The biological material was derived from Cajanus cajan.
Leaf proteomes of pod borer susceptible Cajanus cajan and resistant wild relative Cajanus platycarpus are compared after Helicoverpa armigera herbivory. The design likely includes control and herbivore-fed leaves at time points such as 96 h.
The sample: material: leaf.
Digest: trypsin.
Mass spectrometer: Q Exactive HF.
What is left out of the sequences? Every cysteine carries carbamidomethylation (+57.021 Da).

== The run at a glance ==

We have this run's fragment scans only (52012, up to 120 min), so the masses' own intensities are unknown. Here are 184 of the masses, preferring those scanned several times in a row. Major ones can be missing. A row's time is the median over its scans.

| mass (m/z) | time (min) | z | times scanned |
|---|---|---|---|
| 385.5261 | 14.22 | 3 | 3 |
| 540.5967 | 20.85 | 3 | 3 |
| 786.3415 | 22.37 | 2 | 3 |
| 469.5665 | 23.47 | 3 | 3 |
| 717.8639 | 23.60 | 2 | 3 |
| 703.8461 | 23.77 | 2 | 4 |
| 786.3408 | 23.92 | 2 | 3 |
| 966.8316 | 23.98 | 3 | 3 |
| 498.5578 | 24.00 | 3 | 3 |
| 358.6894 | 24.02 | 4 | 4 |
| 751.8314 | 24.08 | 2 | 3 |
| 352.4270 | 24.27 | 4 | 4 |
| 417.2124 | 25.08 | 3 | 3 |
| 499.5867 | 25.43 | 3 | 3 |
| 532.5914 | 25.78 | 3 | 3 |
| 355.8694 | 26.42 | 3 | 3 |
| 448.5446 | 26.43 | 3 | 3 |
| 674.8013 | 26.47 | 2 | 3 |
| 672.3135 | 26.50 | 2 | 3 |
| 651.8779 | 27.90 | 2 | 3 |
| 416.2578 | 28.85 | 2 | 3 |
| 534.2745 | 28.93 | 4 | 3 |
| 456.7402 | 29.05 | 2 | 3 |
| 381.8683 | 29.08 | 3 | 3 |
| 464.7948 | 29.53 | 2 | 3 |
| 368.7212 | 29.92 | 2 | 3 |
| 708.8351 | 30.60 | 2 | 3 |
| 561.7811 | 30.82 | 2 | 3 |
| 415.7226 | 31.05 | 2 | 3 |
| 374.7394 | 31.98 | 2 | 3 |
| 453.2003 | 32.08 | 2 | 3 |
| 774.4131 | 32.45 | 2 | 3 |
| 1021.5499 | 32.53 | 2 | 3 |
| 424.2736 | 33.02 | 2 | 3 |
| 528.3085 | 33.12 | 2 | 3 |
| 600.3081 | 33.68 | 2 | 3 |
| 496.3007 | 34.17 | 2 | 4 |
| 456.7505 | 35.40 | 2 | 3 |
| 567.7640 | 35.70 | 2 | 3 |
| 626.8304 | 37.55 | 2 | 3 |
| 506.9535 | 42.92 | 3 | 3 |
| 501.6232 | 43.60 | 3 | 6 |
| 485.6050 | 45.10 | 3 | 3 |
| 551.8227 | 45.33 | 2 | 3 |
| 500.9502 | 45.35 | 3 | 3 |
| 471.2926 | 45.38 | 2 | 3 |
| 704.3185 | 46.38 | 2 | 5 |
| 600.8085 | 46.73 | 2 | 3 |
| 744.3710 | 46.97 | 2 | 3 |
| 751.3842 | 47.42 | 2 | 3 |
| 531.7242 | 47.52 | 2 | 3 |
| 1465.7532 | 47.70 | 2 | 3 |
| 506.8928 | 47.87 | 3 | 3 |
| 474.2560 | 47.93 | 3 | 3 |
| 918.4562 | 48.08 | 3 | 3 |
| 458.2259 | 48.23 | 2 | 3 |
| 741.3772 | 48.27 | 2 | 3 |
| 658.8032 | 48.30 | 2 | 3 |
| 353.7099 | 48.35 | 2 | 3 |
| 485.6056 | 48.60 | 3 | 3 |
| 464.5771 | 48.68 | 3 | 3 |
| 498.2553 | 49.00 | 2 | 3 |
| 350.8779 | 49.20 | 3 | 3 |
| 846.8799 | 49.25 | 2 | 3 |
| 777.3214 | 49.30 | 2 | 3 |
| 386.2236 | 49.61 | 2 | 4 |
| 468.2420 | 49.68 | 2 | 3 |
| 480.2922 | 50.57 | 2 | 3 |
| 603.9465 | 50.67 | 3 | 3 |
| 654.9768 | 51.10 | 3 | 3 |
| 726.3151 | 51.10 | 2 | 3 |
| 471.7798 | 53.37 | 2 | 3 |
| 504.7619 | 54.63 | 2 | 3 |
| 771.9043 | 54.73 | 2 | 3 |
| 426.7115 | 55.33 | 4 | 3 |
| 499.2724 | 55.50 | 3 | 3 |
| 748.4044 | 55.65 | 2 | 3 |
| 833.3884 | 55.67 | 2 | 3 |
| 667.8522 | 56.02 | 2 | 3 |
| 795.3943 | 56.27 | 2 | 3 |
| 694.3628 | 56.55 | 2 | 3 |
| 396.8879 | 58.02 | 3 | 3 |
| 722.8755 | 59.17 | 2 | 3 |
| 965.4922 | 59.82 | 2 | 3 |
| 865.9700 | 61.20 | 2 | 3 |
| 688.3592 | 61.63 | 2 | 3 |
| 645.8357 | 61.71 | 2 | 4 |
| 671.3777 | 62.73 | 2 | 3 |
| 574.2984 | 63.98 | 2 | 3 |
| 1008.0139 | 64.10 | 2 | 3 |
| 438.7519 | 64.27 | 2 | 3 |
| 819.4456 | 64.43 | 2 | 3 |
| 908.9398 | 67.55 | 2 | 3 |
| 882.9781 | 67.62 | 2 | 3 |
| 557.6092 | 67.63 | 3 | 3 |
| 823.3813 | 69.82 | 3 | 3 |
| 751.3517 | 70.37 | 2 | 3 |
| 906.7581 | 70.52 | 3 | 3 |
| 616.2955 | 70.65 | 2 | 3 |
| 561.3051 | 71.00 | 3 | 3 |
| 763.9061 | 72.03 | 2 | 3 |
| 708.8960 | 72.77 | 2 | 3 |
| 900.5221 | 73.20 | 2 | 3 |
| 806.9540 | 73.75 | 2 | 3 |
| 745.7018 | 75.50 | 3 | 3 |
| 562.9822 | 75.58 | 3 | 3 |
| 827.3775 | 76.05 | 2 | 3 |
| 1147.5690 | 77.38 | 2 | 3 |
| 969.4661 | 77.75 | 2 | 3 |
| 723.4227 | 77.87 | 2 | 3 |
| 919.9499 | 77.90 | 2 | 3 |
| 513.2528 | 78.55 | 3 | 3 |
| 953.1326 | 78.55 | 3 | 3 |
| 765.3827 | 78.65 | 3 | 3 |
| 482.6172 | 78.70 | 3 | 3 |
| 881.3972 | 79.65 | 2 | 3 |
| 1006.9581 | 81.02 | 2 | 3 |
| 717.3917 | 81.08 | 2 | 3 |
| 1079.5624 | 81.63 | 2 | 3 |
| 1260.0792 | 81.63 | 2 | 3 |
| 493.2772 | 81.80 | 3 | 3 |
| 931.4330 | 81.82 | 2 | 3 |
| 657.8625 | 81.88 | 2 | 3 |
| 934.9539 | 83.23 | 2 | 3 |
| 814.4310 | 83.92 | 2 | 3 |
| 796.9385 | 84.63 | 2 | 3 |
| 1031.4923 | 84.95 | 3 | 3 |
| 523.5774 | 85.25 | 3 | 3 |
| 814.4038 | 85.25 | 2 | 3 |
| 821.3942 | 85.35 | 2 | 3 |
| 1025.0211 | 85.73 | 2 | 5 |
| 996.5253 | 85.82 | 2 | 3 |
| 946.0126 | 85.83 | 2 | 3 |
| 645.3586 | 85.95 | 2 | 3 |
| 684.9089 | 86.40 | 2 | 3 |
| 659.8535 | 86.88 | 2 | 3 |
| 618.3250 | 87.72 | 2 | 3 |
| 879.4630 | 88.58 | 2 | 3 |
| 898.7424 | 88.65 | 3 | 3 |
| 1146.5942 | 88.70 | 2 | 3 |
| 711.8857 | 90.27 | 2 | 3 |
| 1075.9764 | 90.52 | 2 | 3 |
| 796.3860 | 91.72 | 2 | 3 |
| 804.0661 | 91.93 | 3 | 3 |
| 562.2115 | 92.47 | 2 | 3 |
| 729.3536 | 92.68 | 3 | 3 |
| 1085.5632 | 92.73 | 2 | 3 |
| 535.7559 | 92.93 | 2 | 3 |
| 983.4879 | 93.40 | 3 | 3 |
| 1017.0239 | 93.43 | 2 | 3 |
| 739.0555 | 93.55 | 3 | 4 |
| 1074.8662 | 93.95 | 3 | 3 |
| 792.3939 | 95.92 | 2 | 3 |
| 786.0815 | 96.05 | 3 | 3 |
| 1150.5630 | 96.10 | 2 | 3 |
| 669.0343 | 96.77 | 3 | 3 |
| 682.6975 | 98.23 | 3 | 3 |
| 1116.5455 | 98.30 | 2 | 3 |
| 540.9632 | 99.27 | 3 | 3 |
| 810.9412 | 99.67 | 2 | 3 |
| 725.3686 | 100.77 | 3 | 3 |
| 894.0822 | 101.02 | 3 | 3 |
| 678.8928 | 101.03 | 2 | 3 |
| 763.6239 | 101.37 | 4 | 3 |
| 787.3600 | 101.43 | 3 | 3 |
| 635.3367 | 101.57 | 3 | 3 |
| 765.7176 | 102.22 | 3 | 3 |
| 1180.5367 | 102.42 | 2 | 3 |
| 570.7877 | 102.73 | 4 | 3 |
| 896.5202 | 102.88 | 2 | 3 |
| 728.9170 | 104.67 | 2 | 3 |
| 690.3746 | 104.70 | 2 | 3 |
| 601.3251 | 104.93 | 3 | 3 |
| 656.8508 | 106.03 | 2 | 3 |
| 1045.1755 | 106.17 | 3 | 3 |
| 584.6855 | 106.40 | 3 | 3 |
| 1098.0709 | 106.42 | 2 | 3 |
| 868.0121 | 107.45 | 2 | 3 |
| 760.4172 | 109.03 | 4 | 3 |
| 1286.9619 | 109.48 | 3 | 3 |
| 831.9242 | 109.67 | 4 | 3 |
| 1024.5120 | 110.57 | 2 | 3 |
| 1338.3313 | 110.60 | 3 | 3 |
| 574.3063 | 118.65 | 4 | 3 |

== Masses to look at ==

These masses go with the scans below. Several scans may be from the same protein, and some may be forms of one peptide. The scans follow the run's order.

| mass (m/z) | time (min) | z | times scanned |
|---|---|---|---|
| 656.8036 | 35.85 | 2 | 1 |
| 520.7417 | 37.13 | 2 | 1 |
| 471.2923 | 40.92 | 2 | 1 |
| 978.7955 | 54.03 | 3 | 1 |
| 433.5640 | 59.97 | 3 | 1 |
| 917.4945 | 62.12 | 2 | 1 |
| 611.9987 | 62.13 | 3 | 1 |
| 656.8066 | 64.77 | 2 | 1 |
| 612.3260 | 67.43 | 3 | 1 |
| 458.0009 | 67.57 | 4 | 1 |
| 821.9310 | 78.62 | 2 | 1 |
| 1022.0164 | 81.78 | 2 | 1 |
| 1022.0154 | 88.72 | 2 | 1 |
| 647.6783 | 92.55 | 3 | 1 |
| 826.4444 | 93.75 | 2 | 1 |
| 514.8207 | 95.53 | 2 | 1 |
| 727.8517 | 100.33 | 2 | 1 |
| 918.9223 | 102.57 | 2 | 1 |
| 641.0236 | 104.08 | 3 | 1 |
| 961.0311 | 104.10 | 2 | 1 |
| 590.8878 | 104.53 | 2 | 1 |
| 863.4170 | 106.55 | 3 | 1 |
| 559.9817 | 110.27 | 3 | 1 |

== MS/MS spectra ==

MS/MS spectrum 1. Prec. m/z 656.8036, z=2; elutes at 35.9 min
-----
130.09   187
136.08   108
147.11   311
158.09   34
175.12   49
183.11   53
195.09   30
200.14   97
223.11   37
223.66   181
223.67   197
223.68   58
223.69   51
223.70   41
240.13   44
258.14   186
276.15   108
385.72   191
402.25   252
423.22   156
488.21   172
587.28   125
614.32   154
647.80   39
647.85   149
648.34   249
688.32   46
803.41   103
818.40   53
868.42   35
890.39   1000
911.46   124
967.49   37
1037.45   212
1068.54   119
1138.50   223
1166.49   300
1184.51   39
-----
What it could be:
1) SREDVTSDFEK	99%
Source protein: Brefeldin A-inhibited guanine nucleotide-exchange protein 2 (KK1_004057, A0A151SSQ0)
Peaks accounted for: {"147.11": "y1", "276.15": "y2", "423.22": "y3", "488.21": "b4", "587.28": "b5", "688.32": "b6", "890.39": "b8", "1037.45": "b9", "1166.49": "b10", "130.09": "y1-NH3", "258.14": "y2-H2O", "1138.50": "a10", "647.80": "prec-H2O++"}

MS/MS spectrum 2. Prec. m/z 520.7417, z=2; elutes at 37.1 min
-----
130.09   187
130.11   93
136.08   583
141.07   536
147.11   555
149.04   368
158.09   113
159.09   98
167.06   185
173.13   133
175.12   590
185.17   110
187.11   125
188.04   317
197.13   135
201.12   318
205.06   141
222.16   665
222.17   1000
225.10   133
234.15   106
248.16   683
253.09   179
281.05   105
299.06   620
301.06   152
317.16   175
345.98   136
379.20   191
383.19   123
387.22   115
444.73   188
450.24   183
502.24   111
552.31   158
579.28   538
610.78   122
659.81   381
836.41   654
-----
What it could be:
1) GM[Oxidation]GSLEAMTK	99%
Source protein: Inosine-5'-monophosphate dehydrogenase (KK1_044882, A0A151QVG2)
Peaks accounted for: {"147.11": "y1", "248.16": "y2", "379.20": "y3", "450.24": "y4", "579.28": "y5", "836.41": "y8", "205.06": "b2", "130.09": "y1-NH3", "141.07": "b2-CH4SO"}

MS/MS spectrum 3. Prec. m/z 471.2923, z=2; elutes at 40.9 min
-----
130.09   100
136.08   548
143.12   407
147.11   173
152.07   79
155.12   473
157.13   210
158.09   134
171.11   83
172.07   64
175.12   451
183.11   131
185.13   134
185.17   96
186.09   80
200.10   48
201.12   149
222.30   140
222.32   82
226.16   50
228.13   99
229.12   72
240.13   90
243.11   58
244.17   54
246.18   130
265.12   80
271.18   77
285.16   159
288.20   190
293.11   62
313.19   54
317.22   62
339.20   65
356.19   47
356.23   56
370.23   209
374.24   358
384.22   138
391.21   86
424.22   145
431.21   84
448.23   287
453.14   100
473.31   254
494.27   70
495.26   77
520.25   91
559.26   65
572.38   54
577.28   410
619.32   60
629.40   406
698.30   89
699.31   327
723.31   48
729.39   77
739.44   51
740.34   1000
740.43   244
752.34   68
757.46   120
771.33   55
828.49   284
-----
What it could be:
1) IAQGVVGAVK	99%
Source protein: Inosine-5'-monophosphate dehydrogenase (KK1_044882, A0A151QVG2)
Peaks accounted for: {"147.11": "y1", "246.18": "y2", "317.22": "y3", "374.24": "y4", "473.31": "y5", "572.38": "y6", "629.40": "y7", "757.46": "y8", "828.49": "y9", "185.13": "b2", "313.19": "b3", "130.09": "y1-NH3", "356.23": "y4-H2O", "740.43": "y8-NH3", "157.13": "a2", "228.13": "internal-VGA", "285.16": "internal-QGV", "356.19": "internal-AQGV", "384.22": "internal-QGVV"}

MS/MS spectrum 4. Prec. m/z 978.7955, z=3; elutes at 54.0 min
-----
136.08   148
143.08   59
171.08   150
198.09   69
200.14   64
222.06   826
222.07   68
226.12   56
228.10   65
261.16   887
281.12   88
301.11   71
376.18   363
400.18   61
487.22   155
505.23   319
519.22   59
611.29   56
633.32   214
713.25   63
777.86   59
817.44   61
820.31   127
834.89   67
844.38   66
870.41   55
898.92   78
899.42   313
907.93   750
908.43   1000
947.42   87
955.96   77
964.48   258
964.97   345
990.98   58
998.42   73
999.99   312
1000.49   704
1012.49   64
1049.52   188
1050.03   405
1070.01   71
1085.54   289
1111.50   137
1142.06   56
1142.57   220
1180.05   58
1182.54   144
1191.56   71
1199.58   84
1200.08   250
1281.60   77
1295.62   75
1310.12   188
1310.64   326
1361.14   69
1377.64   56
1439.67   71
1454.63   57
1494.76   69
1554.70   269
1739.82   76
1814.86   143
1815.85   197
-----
What it could be: not identified

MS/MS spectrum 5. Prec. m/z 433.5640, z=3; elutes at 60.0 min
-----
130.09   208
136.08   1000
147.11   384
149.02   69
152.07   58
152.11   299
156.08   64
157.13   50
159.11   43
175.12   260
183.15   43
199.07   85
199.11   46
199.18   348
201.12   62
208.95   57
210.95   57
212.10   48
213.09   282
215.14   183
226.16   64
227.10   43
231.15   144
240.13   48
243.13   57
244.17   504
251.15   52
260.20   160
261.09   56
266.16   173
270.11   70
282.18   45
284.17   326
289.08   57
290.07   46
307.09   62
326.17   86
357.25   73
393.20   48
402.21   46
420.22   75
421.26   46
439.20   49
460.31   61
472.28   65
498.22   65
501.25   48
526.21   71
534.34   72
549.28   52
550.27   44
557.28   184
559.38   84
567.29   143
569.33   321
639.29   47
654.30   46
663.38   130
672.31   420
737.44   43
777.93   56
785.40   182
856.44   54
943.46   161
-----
What it could be:
1) ILESALDCLHK	99%
Source protein: Brefeldin A-inhibited guanine nucleotide-exchange protein 2 (KK1_004057, A0A151SSQ0)
Peaks accounted for: {"147.11": "y1", "284.17": "y2", "557.28": "y4", "672.31": "y5", "785.40": "y6", "393.20": "y6++", "856.44": "y7", "943.46": "y8", "130.09": "y1-NH3", "266.16": "y2-H2O", "654.30": "y5-H2O", "199.18": "a2", "526.21": "internal-DCLH"}

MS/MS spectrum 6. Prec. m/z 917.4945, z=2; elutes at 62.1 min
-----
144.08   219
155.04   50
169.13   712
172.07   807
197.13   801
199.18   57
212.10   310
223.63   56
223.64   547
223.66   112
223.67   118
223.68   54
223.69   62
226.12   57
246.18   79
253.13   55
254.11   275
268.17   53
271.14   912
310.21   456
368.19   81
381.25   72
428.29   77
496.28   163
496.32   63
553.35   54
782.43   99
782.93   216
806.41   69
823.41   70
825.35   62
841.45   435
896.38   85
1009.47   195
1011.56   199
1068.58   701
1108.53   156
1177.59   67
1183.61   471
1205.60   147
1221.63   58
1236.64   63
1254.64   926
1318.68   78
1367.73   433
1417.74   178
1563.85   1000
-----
What it could be:
1) NGVPVIADGGISNSGHIVK	99%
Source protein: Inosine-5'-monophosphate dehydrogenase (KK1_044882, A0A151QVG2)
Peaks accounted for: {"246.18": "y2", "496.32": "y4", "553.35": "y5", "841.45": "y8", "1011.56": "y10", "1068.58": "y11", "1183.61": "y12", "1254.64": "y13", "1367.73": "y14", "1563.85": "y16", "782.43": "y16++", "172.07": "b2", "271.14": "b3", "368.19": "b4", "1236.64": "y13-H2O", "155.04": "b2-NH3", "253.13": "b3-H2O", "254.11": "b3-NH3", "806.41": "b9-NH3", "1177.59": "b13-NH3", "144.08": "a2", "169.13": "internal-VP-CO", "197.13": "internal-VP", "310.21": "internal-PVI", "381.25": "internal-PVIA", "496.28": "internal-PVIAD"}

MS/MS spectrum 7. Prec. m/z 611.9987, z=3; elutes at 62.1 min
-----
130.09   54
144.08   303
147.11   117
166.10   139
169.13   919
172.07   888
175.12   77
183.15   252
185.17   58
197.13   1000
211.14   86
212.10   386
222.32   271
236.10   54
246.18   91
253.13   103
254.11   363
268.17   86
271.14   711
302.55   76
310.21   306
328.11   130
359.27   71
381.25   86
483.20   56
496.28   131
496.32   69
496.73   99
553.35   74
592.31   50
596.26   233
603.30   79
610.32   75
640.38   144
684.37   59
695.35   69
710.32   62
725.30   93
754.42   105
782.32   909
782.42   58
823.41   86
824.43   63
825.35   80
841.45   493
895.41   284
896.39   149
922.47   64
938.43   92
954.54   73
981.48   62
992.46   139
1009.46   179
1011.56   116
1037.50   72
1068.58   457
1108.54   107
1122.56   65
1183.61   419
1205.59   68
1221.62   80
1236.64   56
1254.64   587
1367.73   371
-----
Same neutral mass as scan 6, at another charge and at about the same time. Shared peaks include that scan's y4, y5, y8, y10, y11, y12, y13 and y14.
What it could be:
1) NGVPVIADGGISNSGHIVK	99%
Source protein: Inosine-5'-monophosphate dehydrogenase (KK1_044882, A0A151QVG2)
Peaks accounted for: {"147.11": "y1", "246.18": "y2", "359.27": "y3", "496.32": "y4", "553.35": "y5", "640.38": "y6", "754.42": "y7", "841.45": "y8", "954.54": "y9", "1011.56": "y10", "1068.58": "y11", "1183.61": "y12", "592.31": "y12++", "1254.64": "y13", "1367.73": "y14", "684.37": "y14++", "172.07": "b2", "271.14": "b3", "130.09": "y1-NH3", "824.43": "y8-NH3", "1236.64": "y13-H2O", "253.13": "b3-H2O", "254.11": "b3-NH3", "144.08": "a2", "169.13": "internal-VP-CO", "197.13": "internal-VP", "310.21": "internal-PVI", "381.25": "internal-PVIA", "496.28": "internal-PVIAD"}

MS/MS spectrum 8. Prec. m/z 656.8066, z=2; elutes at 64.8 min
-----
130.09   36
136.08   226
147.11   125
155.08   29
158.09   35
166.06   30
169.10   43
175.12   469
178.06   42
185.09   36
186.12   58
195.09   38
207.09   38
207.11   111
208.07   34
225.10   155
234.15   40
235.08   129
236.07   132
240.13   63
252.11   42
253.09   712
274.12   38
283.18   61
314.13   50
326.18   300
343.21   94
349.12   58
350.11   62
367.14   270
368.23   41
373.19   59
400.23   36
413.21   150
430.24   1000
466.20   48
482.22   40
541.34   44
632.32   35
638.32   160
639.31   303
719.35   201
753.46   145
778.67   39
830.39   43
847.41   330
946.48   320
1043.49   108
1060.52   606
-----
What it could be:
1) DHNVQSYFFR	99%
Source protein: Glucose-1-phosphate adenylyltransferase (KK1_007900, A0A151U798)
Peaks accounted for: {"175.12": "y1", "632.32": "y4", "719.35": "y5", "847.41": "y6", "946.48": "y7", "1060.52": "y8", "253.09": "b2", "367.14": "b3", "466.20": "b4", "158.09": "y1-NH3", "830.39": "y6-NH3", "1043.49": "y8-NH3", "235.08": "b2-H2O", "349.12": "b3-H2O", "350.11": "b3-NH3", "225.10": "a2", "252.11": "internal-HN", "136.08": "Y immonium"}

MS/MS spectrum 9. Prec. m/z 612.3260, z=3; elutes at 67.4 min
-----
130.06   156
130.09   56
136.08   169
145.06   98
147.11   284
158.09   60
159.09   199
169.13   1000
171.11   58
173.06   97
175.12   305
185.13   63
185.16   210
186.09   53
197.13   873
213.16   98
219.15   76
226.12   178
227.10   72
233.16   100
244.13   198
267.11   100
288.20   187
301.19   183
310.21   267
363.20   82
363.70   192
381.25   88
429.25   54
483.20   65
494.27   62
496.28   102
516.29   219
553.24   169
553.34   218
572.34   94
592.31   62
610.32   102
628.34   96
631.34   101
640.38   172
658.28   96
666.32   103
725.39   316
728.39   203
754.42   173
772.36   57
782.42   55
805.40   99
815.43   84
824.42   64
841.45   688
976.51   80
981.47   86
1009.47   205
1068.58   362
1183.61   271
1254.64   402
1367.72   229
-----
Relative to scan 6, this peptide measures about 0.98 Da heavier. Recurring here: scan 6's y5, y8, y11, y12, y13, y14 and y16++. Moved by the same mass: that scan's b2 to 173.06.
What it could be:
1) N[Deamidated]GVPVIADGGISNSGHIVK	90%
Source protein: Inosine-5'-monophosphate dehydrogenase (KK1_044882, A0A151QVG2)
Peaks accounted for: {"147.11": "y1", "553.34": "y5", "640.38": "y6", "754.42": "y7", "841.45": "y8", "1068.58": "y11", "1183.61": "y12", "592.31": "y12++", "1254.64": "y13", "1367.72": "y14", "782.42": "y16++", "173.06": "b2", "824.42": "b9", "130.09": "y1-NH3", "725.39": "y15-NH3++", "976.51": "b11-H2O", "145.06": "a2", "244.13": "a3", "310.21": "internal-PVI", "381.25": "internal-PVIA", "496.28": "internal-PVIAD"}

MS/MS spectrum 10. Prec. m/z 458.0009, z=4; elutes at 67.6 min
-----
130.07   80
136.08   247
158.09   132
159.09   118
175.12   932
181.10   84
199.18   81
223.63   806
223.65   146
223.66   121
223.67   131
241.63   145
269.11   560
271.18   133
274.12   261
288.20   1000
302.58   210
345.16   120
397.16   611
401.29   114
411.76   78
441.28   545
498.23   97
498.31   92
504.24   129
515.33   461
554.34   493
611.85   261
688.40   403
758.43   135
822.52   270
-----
What it could be:
1) MHQIPDERPPINLLR	99%
Source protein: Brefeldin A-inhibited guanine nucleotide-exchange protein 2 (KK1_004057, A0A151SSQ0)
Peaks accounted for: {"175.12": "y1", "288.20": "y2", "401.29": "y3", "515.33": "y4", "822.52": "y7", "411.76": "y7++", "554.34": "y9++", "611.85": "y10++", "269.11": "b2", "397.16": "b3", "504.24": "b8++", "158.09": "y1-NH3", "271.18": "y2-NH3", "498.31": "y4-NH3", "498.23": "internal-PDER"}

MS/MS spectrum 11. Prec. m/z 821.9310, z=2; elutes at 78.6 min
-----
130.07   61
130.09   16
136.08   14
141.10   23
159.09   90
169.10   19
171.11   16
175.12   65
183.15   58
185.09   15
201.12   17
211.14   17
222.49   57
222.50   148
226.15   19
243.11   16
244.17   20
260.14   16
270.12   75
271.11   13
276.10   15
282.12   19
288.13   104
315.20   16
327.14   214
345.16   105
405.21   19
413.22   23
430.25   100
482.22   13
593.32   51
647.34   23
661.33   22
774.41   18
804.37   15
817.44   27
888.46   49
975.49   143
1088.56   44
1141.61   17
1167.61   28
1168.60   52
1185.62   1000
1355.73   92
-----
What it could be:
1) WTGIPLSNLQQTER	99%
Source protein: Chaperone protein clpB 2 (KK1_009502, A0A151TT89)
Peaks accounted for: {"175.12": "y1", "405.21": "y3", "661.33": "y5", "774.41": "y6", "975.49": "y8", "1088.56": "y9", "1185.62": "y10", "593.32": "y10++", "1355.73": "y12", "288.13": "b2", "345.16": "b3", "1167.61": "y10-H2O", "1168.60": "y10-NH3", "270.12": "b2-H2O", "327.14": "b3-H2O", "260.14": "a2", "171.11": "internal-GI", "183.15": "internal-IP-CO", "201.12": "internal-LS", "211.14": "internal-IP", "159.09": "W immonium"}

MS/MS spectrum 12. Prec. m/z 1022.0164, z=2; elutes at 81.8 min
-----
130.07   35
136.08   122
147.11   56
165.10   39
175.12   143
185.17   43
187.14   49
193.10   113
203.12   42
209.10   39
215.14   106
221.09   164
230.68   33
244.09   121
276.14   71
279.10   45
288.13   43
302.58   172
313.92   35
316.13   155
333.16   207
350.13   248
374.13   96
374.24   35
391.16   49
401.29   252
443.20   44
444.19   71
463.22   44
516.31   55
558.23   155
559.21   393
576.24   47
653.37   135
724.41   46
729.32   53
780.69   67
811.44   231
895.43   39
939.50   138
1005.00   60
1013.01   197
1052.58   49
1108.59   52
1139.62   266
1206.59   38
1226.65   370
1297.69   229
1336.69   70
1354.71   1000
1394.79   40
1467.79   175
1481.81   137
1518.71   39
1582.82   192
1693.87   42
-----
What it could be:
1) QGFQDIGASSLQSAHDLLR	99%
Source protein: Inosine-5'-monophosphate dehydrogenase (KK1_044882, A0A151QVG2)
Peaks accounted for: {"175.12": "y1", "401.29": "y3", "516.31": "y4", "653.37": "y5", "724.41": "y6", "811.44": "y7", "939.50": "y8", "1052.58": "y9", "1139.62": "y10", "1226.65": "y11", "1297.69": "y12", "1354.71": "y13", "1467.79": "y14", "1582.82": "y15", "333.16": "b3", "576.24": "b5", "1336.69": "y13-H2O", "1693.87": "y16-NH3", "316.13": "b3-NH3", "443.20": "b4-H2O", "444.19": "b4-NH3", "558.23": "b5-H2O", "559.21": "b5-NH3", "729.32": "b7-NH3", "1013.01": "prec-H2O++", "209.10": "internal-AH", "244.09": "internal-QD", "276.14": "internal-FQ", "391.16": "internal-FQD"}

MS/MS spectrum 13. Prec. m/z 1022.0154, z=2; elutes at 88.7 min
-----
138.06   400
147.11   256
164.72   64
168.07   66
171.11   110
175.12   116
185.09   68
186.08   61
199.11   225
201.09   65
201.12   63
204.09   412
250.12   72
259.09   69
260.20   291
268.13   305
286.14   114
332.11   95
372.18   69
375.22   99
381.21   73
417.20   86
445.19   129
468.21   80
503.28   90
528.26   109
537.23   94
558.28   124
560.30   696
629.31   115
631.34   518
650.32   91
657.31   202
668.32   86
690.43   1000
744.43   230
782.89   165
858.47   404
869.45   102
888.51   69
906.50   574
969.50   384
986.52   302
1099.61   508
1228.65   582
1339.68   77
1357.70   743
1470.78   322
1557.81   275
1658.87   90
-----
What it could be:
1) EASPTSLEELQNLAGGADIK	99%
Source protein: Brefeldin A-inhibited guanine nucleotide-exchange protein 2 (KK1_004057, A0A151SSQ0)
Peaks accounted for: {"147.11": "y1", "260.20": "y2", "375.22": "y3", "503.28": "y5", "560.30": "y6", "631.34": "y7", "744.43": "y8", "858.47": "y9", "986.52": "y10", "1099.61": "y11", "1228.65": "y12", "1357.70": "y13", "1470.78": "y14", "1557.81": "y15", "1658.87": "y16", "201.09": "b2", "969.50": "y10-NH3", "1339.68": "y13-H2O", "869.45": "y17-H2O++", "468.21": "b5-H2O", "668.32": "b7-H2O", "171.11": "internal-PT-CO", "185.09": "internal-SP", "199.11": "internal-PT", "201.12": "internal-SL", "259.09": "internal-EE", "268.13": "internal-SPT-H2O", "286.14": "internal-SPT", "372.18": "internal-LEE", "528.26": "internal-PTSLE", "657.31": "internal-PTSLEE"}

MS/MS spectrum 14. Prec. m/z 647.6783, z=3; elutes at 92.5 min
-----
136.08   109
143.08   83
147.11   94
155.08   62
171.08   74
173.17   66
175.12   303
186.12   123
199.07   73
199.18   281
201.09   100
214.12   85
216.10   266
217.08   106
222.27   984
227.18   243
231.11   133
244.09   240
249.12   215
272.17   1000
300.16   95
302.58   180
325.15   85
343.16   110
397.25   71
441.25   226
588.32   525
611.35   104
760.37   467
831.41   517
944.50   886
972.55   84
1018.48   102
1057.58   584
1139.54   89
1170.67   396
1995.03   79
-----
What it could be:
1) NTNVENVLILAGDHLYR	99%
Source protein: Glucose-1-phosphate adenylyltransferase (KK1_007900, A0A151U798)
Peaks accounted for: {"175.12": "y1", "588.32": "y4", "760.37": "y6", "831.41": "y7", "944.50": "y8", "1057.58": "y9", "1170.67": "y10", "216.10": "b2", "199.07": "b2-NH3", "186.12": "internal-NV-CO", "199.18": "internal-LI-CO", "214.12": "internal-NV", "227.18": "internal-LI", "244.09": "internal-EN", "325.15": "internal-NVE-H2O", "343.16": "internal-NVE", "136.08": "Y immonium"}

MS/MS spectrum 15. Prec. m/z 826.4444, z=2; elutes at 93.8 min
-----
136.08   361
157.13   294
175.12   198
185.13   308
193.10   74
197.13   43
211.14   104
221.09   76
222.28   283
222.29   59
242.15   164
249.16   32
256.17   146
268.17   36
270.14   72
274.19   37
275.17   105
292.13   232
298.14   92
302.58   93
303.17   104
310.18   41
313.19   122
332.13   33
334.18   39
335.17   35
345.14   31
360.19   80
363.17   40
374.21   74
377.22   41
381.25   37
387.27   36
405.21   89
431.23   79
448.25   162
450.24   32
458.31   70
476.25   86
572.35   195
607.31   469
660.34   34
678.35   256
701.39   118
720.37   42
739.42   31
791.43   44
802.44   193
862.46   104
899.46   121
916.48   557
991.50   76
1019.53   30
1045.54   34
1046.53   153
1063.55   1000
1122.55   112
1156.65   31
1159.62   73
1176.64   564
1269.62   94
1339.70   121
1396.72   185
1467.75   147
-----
What it could be:
1) ALAGYLFNTENALVR	99%
Source protein: Chaperone protein clpB 2 (KK1_009502, A0A151TT89)
Peaks accounted for: {"175.12": "y1", "274.19": "y2", "387.27": "y3", "458.31": "y4", "572.35": "y5", "701.39": "y6", "802.44": "y7", "916.48": "y8", "1063.55": "y9", "1176.64": "y10", "1339.70": "y11", "1396.72": "y12", "1467.75": "y13", "185.13": "b2", "256.17": "b3", "313.19": "b4", "476.25": "b5", "899.46": "y8-NH3", "1045.54": "y9-H2O", "1046.53": "y9-NH3", "1159.62": "y10-NH3", "157.13": "a2", "448.25": "a5", "193.10": "internal-GY-CO", "221.09": "internal-GY", "242.15": "internal-LAG", "292.13": "internal-AGY", "334.18": "internal-GYL", "345.14": "internal-NTE", "363.17": "internal-FNT", "405.21": "internal-LAGY", "136.08": "Y immonium"}

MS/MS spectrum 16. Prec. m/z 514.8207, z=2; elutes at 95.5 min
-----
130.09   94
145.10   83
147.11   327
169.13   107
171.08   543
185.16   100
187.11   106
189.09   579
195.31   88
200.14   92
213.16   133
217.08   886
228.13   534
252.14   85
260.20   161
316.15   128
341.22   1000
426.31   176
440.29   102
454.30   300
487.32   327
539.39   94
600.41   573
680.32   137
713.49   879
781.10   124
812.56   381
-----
What it could be:
1) TDVLLNLLK	99%
Source protein: Glucose-1-phosphate adenylyltransferase (KK1_007900, A0A151U798)
Peaks accounted for: {"147.11": "y1", "260.20": "y2", "487.32": "y4", "600.41": "y5", "713.49": "y6", "812.56": "y7", "217.08": "b2", "316.15": "b3", "130.09": "y1-NH3", "189.09": "a2", "185.16": "internal-VL-CO", "200.14": "internal-LN-CO", "213.16": "internal-VL", "228.13": "internal-LN", "341.22": "internal-LLN", "440.29": "internal-VLLN", "454.30": "internal-LLNL"}

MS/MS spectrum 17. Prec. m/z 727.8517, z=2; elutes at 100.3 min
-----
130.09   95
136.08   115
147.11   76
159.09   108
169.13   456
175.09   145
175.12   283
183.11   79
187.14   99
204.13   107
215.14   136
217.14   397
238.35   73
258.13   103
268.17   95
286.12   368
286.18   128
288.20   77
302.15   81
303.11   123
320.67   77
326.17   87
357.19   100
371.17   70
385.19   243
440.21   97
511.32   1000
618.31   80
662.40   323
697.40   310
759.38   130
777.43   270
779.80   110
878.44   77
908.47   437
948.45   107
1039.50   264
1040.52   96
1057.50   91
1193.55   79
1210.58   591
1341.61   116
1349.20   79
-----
What it could be:
1) IMGNMMDNLFLR	99%
Source protein: Brefeldin A-inhibited guanine nucleotide-exchange protein 2 (KK1_004057, A0A151SSQ0)
Peaks accounted for: {"175.12": "y1", "288.20": "y2", "662.40": "y5", "777.43": "y6", "908.47": "y7", "1039.50": "y8", "1210.58": "y10", "1341.61": "y11", "302.15": "b3", "1193.55": "y10-NH3", "217.14": "a2", "303.11": "internal-MGN"}

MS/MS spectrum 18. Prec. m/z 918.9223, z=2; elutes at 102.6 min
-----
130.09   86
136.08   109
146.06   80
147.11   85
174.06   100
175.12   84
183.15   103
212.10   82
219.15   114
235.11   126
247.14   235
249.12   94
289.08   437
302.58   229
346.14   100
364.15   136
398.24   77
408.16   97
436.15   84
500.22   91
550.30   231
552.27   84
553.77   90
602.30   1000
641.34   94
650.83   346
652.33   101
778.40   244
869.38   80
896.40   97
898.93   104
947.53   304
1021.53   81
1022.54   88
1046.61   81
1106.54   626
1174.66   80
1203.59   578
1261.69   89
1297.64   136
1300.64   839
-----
What it could be:
1) [Acetyl]-MDFTPPPIEDGFTAEK	99%
Source protein: Inosine-5'-monophosphate dehydrogenase (KK1_044882, A0A151QVG2)
Peaks accounted for: {"147.11": "y1", "652.33": "y6", "896.40": "y8", "1106.54": "y10", "553.77": "y10++", "1203.59": "y11", "602.30": "y11++", "1300.64": "y12", "650.83": "y12++", "174.06": "b1", "289.08": "b2", "436.15": "b3", "130.09": "y1-NH3", "146.06": "a1", "408.16": "a3", "249.12": "internal-FT", "346.14": "internal-DFT-H2O", "364.15": "internal-DFT", "552.27": "internal-PPIED"}
Further peaks fit a co-eluting peptide: VFVSAASGAVGQLVGQFAK, charge 2, m/z 918.50; its peaks: b2 247.14, y5 550.30, y9 947.53, y10 1046.61, y12 1174.66, y13 1261.69

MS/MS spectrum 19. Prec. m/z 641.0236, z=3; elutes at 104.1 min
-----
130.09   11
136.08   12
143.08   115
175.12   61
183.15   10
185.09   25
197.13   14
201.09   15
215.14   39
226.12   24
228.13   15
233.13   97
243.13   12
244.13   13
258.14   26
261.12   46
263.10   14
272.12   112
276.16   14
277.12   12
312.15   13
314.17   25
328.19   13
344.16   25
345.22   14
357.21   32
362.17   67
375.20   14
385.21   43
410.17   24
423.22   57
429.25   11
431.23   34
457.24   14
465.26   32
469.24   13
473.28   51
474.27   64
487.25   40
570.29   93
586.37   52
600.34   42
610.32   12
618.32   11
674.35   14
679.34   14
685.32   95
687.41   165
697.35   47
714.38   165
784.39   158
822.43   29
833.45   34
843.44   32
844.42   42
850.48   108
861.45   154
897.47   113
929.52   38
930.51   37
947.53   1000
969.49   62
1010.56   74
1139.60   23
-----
What it could be:
1) DKGSVLNFIPYTLQAVR	99%
Source protein: Inosine-5'-monophosphate dehydrogenase (KK1_044882, A0A151QVG2)
Peaks accounted for: {"175.12": "y1", "345.22": "y3", "473.28": "y4", "586.37": "y5", "687.41": "y6", "850.48": "y7", "947.53": "y8", "474.27": "y8++", "244.13": "b2", "487.25": "b5", "600.34": "b6", "714.38": "b7", "861.45": "b8", "431.23": "b8++", "833.45": "y7-NH3", "929.52": "y8-H2O", "930.51": "y8-NH3", "465.26": "y8-H2O++", "226.12": "b2-H2O", "469.24": "b5-H2O", "697.35": "b7-NH3", "843.44": "b8-H2O", "844.42": "b8-NH3", "197.13": "internal-TL-H2O", "215.14": "internal-TL", "228.13": "internal-LN", "233.13": "internal-PY-CO", "261.12": "internal-PY", "344.16": "internal-PYT-H2O", "357.21": "internal-GSVL", "362.17": "internal-PYT", "375.20": "internal-LNF", "674.35": "internal-PYTLQA", "136.08": "Y immonium"}

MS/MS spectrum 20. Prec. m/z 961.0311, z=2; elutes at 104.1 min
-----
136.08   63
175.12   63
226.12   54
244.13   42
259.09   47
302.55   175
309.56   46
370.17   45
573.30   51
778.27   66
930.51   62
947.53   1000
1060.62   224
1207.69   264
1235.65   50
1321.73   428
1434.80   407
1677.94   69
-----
The same neutral mass as scan 19, at another charge and at about the same time. Recurring here: that scan's b2, y1 and y8.
What it could be:
1) DKGSVLNFIPYTLQAVR	90%
Source protein: Inosine-5'-monophosphate dehydrogenase (KK1_044882, A0A151QVG2)
Peaks accounted for: {"175.12": "y1", "947.53": "y8", "1060.62": "y9", "1207.69": "y10", "1321.73": "y11", "1434.80": "y12", "1677.94": "y15", "244.13": "b2", "930.51": "y8-NH3", "226.12": "b2-H2O", "370.17": "b4-H2O", "136.08": "Y immonium"}

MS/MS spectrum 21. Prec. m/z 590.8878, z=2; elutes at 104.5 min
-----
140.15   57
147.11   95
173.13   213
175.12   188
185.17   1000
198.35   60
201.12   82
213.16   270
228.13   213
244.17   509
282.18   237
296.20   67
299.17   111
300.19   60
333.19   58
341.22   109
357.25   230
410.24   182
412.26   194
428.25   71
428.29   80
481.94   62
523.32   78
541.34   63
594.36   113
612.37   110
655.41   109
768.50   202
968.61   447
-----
What it could be:
1) LVSILNLALPK	99%
Source protein: Brefeldin A-inhibited guanine nucleotide-exchange protein 2 (KK1_004057, A0A151SSQ0)
Peaks accounted for: {"147.11": "y1", "244.17": "y2", "357.25": "y3", "428.29": "y4", "655.41": "y6", "768.50": "y7", "968.61": "y9", "213.16": "b2", "300.19": "b3", "282.18": "b3-H2O", "185.17": "a2", "173.13": "internal-SI-CO", "201.12": "internal-SI", "228.13": "internal-LN", "299.17": "internal-NLA", "341.22": "internal-ILN", "412.26": "internal-LNLA", "428.25": "internal-SILN"}

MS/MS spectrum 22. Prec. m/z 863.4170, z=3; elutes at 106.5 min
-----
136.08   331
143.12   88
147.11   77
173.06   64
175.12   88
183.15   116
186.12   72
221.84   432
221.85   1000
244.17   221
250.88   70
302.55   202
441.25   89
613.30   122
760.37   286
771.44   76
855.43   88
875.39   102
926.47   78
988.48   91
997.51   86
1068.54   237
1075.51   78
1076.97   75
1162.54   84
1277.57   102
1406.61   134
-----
What it could be:
1) GKPNSSQGVAAAIEDSSIDFGDFFK at M+1	99%
Source protein: CpSecY (KK1_039508, A0A151R995)
Peaks accounted for: {"147.11": "y1", "441.25": "y3", "613.30": "y5", "760.37": "y6", "875.39": "y7", "988.48": "y8", "1075.51": "y9", "1162.54": "y10", "1277.57": "y11", "1406.61": "y12", "186.12": "b2", "855.43": "b9", "926.47": "b10", "997.51": "b11", "1068.54": "b12"}

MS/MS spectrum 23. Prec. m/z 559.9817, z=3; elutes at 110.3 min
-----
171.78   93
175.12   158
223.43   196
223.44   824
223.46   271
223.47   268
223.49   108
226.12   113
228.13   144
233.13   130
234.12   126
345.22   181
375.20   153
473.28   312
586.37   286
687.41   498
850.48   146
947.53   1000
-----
Compared with scan 19, the neutral mass is about 243.13 Da lighter. The peaks in common include scan 19's y1, y3, y4, y5, y6, y7 and y8.
What it could be:
1) GSVLNFIPYTLQAVR	99%
Source protein: Inosine-5'-monophosphate dehydrogenase (KK1_044882, A0A151QVG2)
Peaks accounted for: {"175.12": "y1", "345.22": "y3", "473.28": "y4", "586.37": "y5", "687.41": "y6", "850.48": "y7", "947.53": "y8", "226.12": "b3-H2O", "228.13": "internal-LN", "375.20": "internal-LNF"}

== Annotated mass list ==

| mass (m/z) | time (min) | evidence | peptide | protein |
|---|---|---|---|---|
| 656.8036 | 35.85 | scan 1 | SREDVTSDFEK | Brefeldin A-inhibited guanine nucleotide-exchange protein 2 (A0A151SSQ0) |
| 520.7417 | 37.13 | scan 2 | GM[Oxidation]GSLEAMTK | Inosine-5'-monophosphate dehydrogenase (A0A151QVG2) |
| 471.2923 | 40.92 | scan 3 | IAQGVVGAVK | Inosine-5'-monophosphate dehydrogenase (A0A151QVG2) |
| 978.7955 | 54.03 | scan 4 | unknown | - |
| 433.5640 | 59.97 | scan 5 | ILESALDCLHK | Brefeldin A-inhibited guanine nucleotide-exchange protein 2 (A0A151SSQ0) |
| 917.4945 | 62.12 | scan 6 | NGVPVIADGGISNSGHIVK | Inosine-5'-monophosphate dehydrogenase (A0A151QVG2) |
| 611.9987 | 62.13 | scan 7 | NGVPVIADGGISNSGHIVK | Inosine-5'-monophosphate dehydrogenase (A0A151QVG2) |
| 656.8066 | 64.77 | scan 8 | DHNVQSYFFR | Glucose-1-phosphate adenylyltransferase (A0A151U798) |
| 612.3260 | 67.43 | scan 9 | N[Deamidated]GVPVIADGGISNSGHIVK | Inosine-5'-monophosphate dehydrogenase (A0A151QVG2) |
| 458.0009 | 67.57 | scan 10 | MHQIPDERPPINLLR | Brefeldin A-inhibited guanine nucleotide-exchange protein 2 (A0A151SSQ0) |
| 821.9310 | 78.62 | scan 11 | WTGIPLSNLQQTER | Chaperone protein clpB 2 (A0A151TT89) |
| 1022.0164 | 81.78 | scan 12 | QGFQDIGASSLQSAHDLLR | Inosine-5'-monophosphate dehydrogenase (A0A151QVG2) |
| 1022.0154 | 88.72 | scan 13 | EASPTSLEELQNLAGGADIK | Brefeldin A-inhibited guanine nucleotide-exchange protein 2 (A0A151SSQ0) |
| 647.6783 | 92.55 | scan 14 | NTNVENVLILAGDHLYR | Glucose-1-phosphate adenylyltransferase (A0A151U798) |
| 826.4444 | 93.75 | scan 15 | ALAGYLFNTENALVR | Chaperone protein clpB 2 (A0A151TT89) |
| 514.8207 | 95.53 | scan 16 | TDVLLNLLK | Glucose-1-phosphate adenylyltransferase (A0A151U798) |
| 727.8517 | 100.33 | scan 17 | IMGNMMDNLFLR | Brefeldin A-inhibited guanine nucleotide-exchange protein 2 (A0A151SSQ0) |
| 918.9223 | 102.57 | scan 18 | [Acetyl]-MDFTPPPIEDGFTAEK | Inosine-5'-monophosphate dehydrogenase (A0A151QVG2) |
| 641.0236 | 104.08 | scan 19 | DKGSVLNFIPYTLQAVR | Inosine-5'-monophosphate dehydrogenase (A0A151QVG2) |
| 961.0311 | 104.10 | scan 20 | DKGSVLNFIPYTLQAVR | Inosine-5'-monophosphate dehydrogenase (A0A151QVG2) |
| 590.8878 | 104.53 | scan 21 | LVSILNLALPK | Brefeldin A-inhibited guanine nucleotide-exchange protein 2 (A0A151SSQ0) |
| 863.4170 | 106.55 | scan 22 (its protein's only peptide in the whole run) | GKPNSSQGVAAAIEDSSIDFGDFFK at M+1 | CpSecY (A0A151R995) (rests on one peptide) |
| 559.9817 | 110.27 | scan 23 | GSVLNFIPYTLQAVR | Inosine-5'-monophosphate dehydrogenase (A0A151QVG2) |

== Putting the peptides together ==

- Scans 1, 5, 10, 13, 17 and 21: 6 peptides of Brefeldin A-inhibited guanine nucleotide-exchange protein 2 (KK1_004057, A0A151SSQ0). These scans cover residues 77-87, 242-261, 535-545, 755-765, 1490-1501 and 1598-1612 of its 1765 residues.
- Scans 2, 3, 6, 7, 9, 12, 18, 19, 20 and 23: 7 peptides of Inosine-5'-monophosphate dehydrogenase (KK1_044882, A0A151QVG2). These scans cover residues 1-16, 299-317, 355-364 and 379-424 of its 454 residues.
- Scans 8, 14 and 16: 3 peptides of Glucose-1-phosphate adenylyltransferase (KK1_007900, A0A151U798). These scans cover residues 210-226, 314-322 and 342-351 of its 526 residues.
- Scans 11 and 15: 2 peptides of Chaperone protein clpB 2 (KK1_009502, A0A151TT89). These scans cover residues 634-647 and 708-722 of its 977 residues.